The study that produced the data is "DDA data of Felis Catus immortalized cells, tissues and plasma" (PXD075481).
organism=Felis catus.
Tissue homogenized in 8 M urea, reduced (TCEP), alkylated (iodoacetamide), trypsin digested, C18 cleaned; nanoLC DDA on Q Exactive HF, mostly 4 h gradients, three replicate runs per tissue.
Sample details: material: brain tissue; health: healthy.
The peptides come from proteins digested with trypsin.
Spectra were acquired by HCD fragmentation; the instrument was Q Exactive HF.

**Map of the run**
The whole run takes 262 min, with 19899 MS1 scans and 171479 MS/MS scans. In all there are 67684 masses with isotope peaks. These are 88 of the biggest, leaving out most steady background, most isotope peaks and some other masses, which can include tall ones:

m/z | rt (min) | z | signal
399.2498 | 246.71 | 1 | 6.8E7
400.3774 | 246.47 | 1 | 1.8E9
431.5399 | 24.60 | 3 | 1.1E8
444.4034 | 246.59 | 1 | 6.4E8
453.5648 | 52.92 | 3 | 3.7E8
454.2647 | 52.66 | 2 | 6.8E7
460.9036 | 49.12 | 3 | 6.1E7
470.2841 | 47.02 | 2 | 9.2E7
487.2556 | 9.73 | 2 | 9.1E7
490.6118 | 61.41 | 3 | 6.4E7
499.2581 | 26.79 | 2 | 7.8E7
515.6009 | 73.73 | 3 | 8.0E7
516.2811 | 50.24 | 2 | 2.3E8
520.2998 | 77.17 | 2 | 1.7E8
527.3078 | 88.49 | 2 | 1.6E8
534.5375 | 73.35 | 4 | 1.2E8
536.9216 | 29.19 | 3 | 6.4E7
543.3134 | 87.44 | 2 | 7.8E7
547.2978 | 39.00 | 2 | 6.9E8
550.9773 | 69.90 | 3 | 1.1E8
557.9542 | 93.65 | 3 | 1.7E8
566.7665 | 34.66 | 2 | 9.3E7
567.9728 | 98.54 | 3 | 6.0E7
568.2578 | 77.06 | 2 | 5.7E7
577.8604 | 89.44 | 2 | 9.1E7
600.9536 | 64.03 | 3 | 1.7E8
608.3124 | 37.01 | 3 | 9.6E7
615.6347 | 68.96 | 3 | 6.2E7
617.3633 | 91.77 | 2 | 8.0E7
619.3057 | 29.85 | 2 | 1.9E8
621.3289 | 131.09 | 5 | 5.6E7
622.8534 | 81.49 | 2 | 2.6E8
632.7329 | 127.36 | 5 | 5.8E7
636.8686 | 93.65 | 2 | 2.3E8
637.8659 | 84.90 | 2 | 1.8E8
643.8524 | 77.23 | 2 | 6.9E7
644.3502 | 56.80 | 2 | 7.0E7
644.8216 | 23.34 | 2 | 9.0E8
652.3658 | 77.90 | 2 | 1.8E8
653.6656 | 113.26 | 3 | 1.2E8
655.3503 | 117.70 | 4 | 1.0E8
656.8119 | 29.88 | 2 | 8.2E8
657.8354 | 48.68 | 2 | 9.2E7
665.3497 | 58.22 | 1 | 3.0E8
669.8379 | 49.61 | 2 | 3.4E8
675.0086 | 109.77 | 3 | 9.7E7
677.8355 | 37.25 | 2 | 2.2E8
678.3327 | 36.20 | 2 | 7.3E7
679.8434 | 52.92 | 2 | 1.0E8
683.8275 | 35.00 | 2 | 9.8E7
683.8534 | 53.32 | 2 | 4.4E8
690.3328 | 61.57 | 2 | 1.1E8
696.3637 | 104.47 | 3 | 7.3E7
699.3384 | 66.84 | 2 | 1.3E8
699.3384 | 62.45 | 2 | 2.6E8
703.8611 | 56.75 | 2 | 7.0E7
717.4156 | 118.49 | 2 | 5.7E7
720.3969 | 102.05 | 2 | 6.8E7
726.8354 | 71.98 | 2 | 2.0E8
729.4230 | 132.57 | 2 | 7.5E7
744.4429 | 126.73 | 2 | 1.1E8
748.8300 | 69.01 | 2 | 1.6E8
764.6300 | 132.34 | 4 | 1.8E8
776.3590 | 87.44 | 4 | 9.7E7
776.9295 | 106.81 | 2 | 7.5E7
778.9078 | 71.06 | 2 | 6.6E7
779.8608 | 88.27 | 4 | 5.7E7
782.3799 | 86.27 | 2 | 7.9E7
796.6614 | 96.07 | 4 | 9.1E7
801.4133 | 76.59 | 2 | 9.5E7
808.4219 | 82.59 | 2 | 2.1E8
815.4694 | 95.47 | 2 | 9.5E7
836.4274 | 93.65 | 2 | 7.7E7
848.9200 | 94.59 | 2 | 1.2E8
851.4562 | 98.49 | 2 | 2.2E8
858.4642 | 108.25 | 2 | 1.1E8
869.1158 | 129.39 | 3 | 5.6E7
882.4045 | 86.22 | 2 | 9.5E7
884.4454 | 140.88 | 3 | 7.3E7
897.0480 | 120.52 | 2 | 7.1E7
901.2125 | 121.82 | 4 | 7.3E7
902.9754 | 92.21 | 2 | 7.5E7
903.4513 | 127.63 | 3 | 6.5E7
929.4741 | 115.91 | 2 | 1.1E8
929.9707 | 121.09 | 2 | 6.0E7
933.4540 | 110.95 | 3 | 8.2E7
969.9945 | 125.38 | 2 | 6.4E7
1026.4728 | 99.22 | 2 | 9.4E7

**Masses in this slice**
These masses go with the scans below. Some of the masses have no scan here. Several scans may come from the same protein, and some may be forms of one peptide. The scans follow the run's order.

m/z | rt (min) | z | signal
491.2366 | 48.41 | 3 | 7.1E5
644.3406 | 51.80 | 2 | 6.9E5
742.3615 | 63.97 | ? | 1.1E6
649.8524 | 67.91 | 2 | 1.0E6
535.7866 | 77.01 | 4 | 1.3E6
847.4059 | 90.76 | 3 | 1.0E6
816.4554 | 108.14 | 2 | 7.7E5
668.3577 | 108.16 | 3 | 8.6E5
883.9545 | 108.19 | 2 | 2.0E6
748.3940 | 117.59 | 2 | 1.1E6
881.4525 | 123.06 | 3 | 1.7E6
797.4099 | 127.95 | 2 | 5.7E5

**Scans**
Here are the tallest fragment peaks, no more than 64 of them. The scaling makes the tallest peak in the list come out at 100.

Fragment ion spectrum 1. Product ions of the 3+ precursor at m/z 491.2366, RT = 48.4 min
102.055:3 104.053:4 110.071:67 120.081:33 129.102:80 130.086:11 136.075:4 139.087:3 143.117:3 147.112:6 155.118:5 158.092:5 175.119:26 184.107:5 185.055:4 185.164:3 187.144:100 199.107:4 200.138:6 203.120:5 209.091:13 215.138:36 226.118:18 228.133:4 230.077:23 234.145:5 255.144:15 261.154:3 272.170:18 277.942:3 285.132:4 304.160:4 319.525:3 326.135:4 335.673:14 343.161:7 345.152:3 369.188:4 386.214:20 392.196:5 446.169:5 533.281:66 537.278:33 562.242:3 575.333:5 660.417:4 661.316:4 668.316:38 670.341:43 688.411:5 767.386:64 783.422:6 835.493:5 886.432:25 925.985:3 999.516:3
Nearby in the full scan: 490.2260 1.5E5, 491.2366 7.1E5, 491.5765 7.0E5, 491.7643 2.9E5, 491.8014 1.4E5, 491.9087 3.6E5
Rank 1: DKDNLCLHFNPR 0.90; alternatively KDDNLCLHFNPR 0.10
These differ by one swap of neighbours.
Source protein: Galectin (LGALS1, A0ABI8A295)
Matched peaks (first sequence): 110.071: imm. H, 120.081: imm. F, 158.092: y1-NH3, 175.119: y1, 200.138: internal-NL-CO, 226.118: b2-H2O, 228.133: internal-NL, 230.077: internal-DN, 255.144: y2-NH3, 272.170: y2, 285.132: b5-NH3(2+), 335.673: y5(2+), 343.161: internal-DNL, 345.152: b6(2+), 369.188: y3-NH3, 386.214: y3, 446.169: internal-DNLC, 533.281: y4, 670.341: y5, 783.422: y6, 886.432: y7, 999.516: y8

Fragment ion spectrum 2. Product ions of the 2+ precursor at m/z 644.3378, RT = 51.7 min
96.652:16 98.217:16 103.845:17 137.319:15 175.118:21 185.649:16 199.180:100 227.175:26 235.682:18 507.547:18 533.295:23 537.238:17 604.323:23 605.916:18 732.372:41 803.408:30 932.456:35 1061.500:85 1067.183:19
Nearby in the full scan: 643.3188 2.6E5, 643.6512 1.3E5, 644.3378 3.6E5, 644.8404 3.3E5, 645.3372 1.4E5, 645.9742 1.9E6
Rank 1: LLEEAQANIMR 0.99
Source protein: Actin interacting protein 3-like C-terminal domain-containing protein (KIAA1217, A0ABI7XN02)
Matched peaks: 175.118: y1, 199.180: a2, 227.175: b2, 604.323: y5, 732.372: y6, 803.408: y7, 932.456: y8, 1061.500: y9

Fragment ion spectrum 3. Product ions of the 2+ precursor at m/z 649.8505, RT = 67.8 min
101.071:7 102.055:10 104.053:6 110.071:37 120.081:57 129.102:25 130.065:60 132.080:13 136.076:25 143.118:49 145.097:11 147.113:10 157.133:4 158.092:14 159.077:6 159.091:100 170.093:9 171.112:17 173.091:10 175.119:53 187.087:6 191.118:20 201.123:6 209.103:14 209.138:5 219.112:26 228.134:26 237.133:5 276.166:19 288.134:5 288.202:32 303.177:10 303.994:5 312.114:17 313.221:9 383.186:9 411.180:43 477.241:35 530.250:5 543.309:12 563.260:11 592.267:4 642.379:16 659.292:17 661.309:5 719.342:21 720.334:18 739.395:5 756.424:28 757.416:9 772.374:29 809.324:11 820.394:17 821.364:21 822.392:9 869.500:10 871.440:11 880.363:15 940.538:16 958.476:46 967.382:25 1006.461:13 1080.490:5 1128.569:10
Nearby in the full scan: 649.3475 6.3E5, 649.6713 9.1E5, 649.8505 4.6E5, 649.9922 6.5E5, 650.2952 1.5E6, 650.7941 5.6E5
Rank 1: GIGISVLEMSHR 0.99
Source protein: Phosphoserine aminotransferase (PSAT1, A0ABI7Y154)
Matched peaks: 102.055: imm. E, 104.053: imm. M, 110.071: imm. H, 143.118: a2, 158.092: y1-NH3, 171.112: b2, 175.119: y1, 228.134: b3, 530.250: y4, 659.292: y5, 772.374: y6, 871.440: y7, 958.476: y8, 1128.569: y10

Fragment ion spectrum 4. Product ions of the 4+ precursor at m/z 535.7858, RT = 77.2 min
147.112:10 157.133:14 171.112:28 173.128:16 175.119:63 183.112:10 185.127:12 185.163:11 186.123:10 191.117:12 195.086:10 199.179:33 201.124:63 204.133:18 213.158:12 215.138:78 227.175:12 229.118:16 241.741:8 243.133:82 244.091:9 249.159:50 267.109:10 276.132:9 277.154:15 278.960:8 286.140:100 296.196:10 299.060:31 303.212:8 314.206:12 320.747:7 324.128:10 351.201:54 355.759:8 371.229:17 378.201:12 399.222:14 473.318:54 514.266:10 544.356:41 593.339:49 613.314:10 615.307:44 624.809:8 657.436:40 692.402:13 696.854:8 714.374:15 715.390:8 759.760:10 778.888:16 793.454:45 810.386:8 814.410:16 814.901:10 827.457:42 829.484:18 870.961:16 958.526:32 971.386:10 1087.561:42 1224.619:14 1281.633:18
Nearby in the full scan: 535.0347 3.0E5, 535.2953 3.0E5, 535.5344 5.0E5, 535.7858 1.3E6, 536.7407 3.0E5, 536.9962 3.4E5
Rank 1: IGDLLAFQGHEEGDLAGLKR as its M+1 isotope 0.99
Source protein: Glycosyl hydrolase family 13 catalytic domain-containing protein (SLC3A2, A0ABI8A966)
Matched peaks: 171.112: b2, 175.119: y1, 286.140: b3, 303.212: y2, 324.128: internal-GHE, 371.229: a4, 399.222: b4, 473.318: y4, 544.356: y5, 657.436: y6, 696.854: y13-NH3(2+), 778.888: y14(2+), 814.410: y15(2+), 829.484: y8, 870.961: y16(2+), 958.526: y9, 1087.561: y10, 1224.619: y11, 1281.633: y12

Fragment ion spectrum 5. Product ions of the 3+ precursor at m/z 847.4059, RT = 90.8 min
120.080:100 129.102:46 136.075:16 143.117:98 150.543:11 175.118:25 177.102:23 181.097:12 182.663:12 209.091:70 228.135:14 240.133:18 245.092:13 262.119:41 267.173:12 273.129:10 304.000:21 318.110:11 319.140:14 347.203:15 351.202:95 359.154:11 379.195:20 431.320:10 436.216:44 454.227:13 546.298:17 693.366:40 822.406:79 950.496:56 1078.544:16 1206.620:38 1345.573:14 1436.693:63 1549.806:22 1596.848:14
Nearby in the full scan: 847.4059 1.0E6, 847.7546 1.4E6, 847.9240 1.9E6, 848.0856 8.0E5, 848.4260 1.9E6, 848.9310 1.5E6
Rank 1: EPGLGFNFELTEQQKEFQATAR 0.90
Source protein: Medium-chain specific acyl-CoA dehydrogenase, mitochondrial (ALDH1A3, A0ABI7Y1A1)
Matched peaks: 120.080: imm. F, 175.118: y1, 209.091: b2-H2O, 228.135: internal-GLG, 262.119: internal-FN, 319.140: internal-GFN, 347.203: y3, 359.154: internal-TEQ, 379.195: b4-H2O, 436.216: b5-H2O, 454.227: b5, 546.298: y5, 693.366: y6, 822.406: y7, 950.496: y8, 1206.620: y10, 1436.693: y12, 1549.806: y13

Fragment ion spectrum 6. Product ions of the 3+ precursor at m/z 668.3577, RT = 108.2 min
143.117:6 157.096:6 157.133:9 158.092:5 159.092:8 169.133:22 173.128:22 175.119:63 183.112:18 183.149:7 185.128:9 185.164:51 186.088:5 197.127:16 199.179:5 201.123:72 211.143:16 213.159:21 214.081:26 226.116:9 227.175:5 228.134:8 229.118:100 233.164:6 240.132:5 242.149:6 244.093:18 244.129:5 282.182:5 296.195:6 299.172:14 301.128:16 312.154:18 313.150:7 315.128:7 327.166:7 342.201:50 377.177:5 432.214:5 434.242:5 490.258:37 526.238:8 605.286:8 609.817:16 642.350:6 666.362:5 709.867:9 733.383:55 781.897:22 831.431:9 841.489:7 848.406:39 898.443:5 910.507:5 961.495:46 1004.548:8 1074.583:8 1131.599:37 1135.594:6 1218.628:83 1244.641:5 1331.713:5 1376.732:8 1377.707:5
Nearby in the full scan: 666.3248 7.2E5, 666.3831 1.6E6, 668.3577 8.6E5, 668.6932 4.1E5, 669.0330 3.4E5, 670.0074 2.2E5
Rank 1: IDLVGSSISGILDKDLSDR 0.99
Source protein: SH3 domain-containing protein (SH3KBP1, A0ABI7VY05)
Matched peaks: 157.096: internal-VG, 158.092: y1-NH3, 175.119: y1, 185.164: internal-LV-CO, 199.179: internal-IL-CO, 201.123: a2, 213.159: internal-LV, 227.175: internal-IL, 229.118: b2, 244.129: internal-DK, 342.201: b3, 377.177: y3, 490.258: y4, 605.286: y5, 609.817: y11(2+), 666.362: y12(2+), 709.867: y13(2+), 733.383: y6, 781.897: y15(2+), 831.431: y16(2+), 848.406: y7, 961.495: y8, 1074.583: y9, 1131.599: y10, 1218.628: y11, 1331.713: y12

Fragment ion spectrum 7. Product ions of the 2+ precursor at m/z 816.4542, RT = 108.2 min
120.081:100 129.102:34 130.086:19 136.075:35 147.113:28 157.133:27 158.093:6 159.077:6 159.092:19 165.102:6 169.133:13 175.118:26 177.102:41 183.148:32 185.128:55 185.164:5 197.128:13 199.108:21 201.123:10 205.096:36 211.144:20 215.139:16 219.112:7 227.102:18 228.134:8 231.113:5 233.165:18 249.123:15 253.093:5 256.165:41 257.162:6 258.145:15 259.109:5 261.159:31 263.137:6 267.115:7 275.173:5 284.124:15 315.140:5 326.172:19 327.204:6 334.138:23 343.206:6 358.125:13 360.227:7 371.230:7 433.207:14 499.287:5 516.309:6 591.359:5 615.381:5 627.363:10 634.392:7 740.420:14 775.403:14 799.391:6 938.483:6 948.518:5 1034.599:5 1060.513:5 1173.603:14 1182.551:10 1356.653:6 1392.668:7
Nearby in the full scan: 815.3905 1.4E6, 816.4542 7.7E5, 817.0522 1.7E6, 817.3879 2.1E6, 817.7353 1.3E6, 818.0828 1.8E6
Rank 1: FLVVLNFGDVGQPAR 0.90; alternatively LAALADQWQFLVQK as its M+1 isotope 0.05
The evidence is split between these peptides.
Source protein: Glycosyl hydrolase family 13 catalytic domain-containing protein (SLC3A2, A0ABI8A966)
Matched peaks (first sequence): 120.081: imm. F, 158.093: y1-NH3, 175.118: y1, 233.165: a2, 261.159: b2, 327.204: internal-VLN, 343.206: y3, 360.227: b3, 627.363: y6, 799.391: y8, 1060.513: y10, 1173.603: y11
Probably mixed in: GFEVVYMTEPIDEYC[+57.0215]VQQLK/3 at m/z 816.71, with 147.113: y1, 205.096: b2, 334.138: b3, 433.207: b4, 516.309: y4, 615.381: y5

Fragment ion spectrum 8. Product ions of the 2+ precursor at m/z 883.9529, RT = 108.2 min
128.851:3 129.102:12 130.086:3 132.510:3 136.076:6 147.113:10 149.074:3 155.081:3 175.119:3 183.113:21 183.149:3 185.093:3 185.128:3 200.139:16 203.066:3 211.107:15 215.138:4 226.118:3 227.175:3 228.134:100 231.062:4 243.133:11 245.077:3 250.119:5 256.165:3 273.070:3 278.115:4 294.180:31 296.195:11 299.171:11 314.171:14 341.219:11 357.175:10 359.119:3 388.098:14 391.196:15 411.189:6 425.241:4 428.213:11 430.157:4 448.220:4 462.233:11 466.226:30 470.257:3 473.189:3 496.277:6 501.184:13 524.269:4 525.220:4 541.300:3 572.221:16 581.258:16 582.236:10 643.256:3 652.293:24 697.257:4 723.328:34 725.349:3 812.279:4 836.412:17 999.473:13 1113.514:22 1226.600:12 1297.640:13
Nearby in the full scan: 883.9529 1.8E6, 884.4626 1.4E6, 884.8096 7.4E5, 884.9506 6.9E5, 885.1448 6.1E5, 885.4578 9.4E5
Rank 1: LNLEAINYLAADGDFK 0.99
Source protein: Galectin (LGALS1, A0ABI8A295)
Matched peaks: 129.102: y1-H2O, 130.086: y1-NH3, 136.076: imm. Y, 147.113: y1, 185.128: internal-AI, 200.139: a2, 211.107: b2-NH3, 215.138: internal-LE-CO, 228.134: b2, 243.133: internal-LE, 256.165: internal-LAA, 294.180: y2, 299.171: internal-AIN, 314.171: internal-LEA, 341.219: b3, 357.175: internal-NLE, 359.119: internal-ADGD, 391.196: y3-H2O, 428.213: internal-NLEA, 448.220: y4-H2O, 462.233: internal-AINY, 466.226: y4, 470.257: b4, 524.269: b5-NH3, 541.300: b5, 581.258: y5, 652.293: y6, 723.328: y7, 836.412: y8, 999.473: y9, 1113.514: y10, 1226.600: y11, 1297.640: y12

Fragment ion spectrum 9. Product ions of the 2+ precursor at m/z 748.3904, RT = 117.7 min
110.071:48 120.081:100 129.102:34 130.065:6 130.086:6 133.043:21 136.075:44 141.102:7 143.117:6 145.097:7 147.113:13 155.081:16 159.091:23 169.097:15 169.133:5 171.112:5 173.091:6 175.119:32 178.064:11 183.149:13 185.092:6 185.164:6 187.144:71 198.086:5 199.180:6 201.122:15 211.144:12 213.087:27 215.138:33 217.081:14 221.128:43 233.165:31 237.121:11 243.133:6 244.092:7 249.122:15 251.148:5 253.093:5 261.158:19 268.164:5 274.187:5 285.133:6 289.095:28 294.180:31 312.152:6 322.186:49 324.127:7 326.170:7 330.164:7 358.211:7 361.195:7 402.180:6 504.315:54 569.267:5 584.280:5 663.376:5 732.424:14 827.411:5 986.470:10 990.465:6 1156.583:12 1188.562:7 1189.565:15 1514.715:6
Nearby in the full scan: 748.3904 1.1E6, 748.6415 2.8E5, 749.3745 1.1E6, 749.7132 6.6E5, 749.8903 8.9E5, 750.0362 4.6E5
Rank 1: EIPGIC[+57.0215]YFLEVR 0.99
Source protein: guanylate cyclase (GUCY1A2, A0ABI7XSZ8)
Matched peaks: 120.081: imm. F, 133.043: imm. C(cam), 136.075: imm. Y, 175.119: y1, 215.138: a2, 243.133: b2, 268.164: internal-IPG, 274.187: y2, 663.376: y5, 986.470: y7, 1156.583: y9

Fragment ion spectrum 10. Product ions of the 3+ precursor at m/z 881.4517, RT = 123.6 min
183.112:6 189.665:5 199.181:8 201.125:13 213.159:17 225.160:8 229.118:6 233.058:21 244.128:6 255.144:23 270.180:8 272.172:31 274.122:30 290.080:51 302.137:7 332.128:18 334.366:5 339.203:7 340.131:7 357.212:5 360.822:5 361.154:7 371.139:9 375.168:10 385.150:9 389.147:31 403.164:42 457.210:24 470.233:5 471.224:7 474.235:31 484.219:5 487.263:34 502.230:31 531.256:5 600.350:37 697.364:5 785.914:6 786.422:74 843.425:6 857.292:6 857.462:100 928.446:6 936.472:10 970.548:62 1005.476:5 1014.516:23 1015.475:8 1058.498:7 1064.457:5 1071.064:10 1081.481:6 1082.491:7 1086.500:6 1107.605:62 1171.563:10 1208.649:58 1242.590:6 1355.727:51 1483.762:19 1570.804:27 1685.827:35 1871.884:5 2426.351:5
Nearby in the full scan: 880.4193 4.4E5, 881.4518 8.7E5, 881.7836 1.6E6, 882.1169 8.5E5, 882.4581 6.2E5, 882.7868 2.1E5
Rank 1: LGCEVLGVSVDSQFTHLAWINTPR 0.99
Source protein: Peroxiredoxin-2 (PRDX2, A0ABI8ARQ5)
Matched peaks: 201.125: internal-EV-CO, 213.159: internal-VL, 229.118: internal-EV, 233.058: internal-CE, 244.128: internal-GVS, 255.144: y2-NH3, 270.180: internal-VLG, 272.172: y2, 274.122: b3, 290.080: internal-GCE, 302.137: internal-SVD, 332.128: internal-CEV, 357.212: internal-LGVS, 375.168: a4, 385.150: b4-H2O, 389.147: internal-GCEV, 403.164: b4, 470.233: y4-NH3, 474.235: a5, 484.219: b5-H2O, 487.263: y4, 502.230: b5, 600.350: y5, 785.914: y13(2+), 786.422: y6, 843.425: y14(2+), 857.462: y7, 936.472: y16(2+), 970.548: y8, 1014.516: y18(2+), 1071.064: y19(2+), 1107.605: y9, 1208.649: y10, 1355.727: y11, 1483.762: y12, 1570.804: y13, 1685.827: y14

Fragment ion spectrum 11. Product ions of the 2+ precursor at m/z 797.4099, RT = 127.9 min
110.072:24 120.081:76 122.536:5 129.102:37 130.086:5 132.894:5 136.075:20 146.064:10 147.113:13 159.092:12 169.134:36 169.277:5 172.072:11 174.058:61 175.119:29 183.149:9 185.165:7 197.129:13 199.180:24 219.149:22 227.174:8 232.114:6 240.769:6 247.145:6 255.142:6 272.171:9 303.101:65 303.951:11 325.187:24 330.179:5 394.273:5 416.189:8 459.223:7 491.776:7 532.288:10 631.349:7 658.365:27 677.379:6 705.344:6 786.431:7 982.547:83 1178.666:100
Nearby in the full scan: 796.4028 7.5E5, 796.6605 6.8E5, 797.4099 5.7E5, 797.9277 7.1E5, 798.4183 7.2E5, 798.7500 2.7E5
Rank 1: [+42.0106]-MEIPVPVQPSWLR 0.90
Source protein: SHSP domain-containing protein (HSPB6, A0ABI7X2P6)
Matched peaks: 146.064: a1, 159.092: imm. W, 169.134: internal-PV-CO, 174.058: b1, 175.119: y1, 197.129: internal-PV, 303.101: b2, 325.187: internal-PVQ, 416.189: b3, 491.776: y8(2+), 658.365: y5, 786.431: y6, 982.547: y8, 1178.666: y10

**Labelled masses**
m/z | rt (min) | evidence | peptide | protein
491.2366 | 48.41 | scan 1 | DKDNLCLHFNPR | LGALS1
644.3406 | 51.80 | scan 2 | LLEEAQANIMR | Actin interacting protein 3-like C-terminal domain-containing protein (A0ABI7XN02)
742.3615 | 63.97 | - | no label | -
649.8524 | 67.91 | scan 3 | GIGISVLEMSHR | PSAT1
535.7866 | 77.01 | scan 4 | IGDLLAFQGHEEGDLAGLKR as its M+1 isotope | SLC3A2
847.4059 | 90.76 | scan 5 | EPGLGFNFELTEQQKEFQATAR | ALDH1A3
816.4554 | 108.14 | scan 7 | FLVVLNFGDVGQPAR | SLC3A2
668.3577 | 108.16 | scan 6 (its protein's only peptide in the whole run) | IDLVGSSISGILDKDLSDR | SH3KBP1 (rests on one peptide)
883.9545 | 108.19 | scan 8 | LNLEAINYLAADGDFK | LGALS1
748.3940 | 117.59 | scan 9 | EIPGIC[+57.0215]YFLEVR | GUCY1A2
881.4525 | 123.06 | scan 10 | LGCEVLGVSVDSQFTHLAWINTPR | PRDX2
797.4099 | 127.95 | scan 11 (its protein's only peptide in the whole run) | [+42.0106]-MEIPVPVQPSWLR | HSPB6 (rests on one peptide)

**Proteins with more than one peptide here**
- Scans 1 and 8: 2 peptides of Galectin (LGALS1, A0ABI8A295). These scans cover residues 103-114 and 178-193 of its 200 residues.
- Scans 4 and 7: 2 peptides of Glycosyl hydrolase family 13 catalytic domain-containing protein (SLC3A2, A0ABI8A966). These scans cover residues 129-148 and 466-480 of its 528 residues.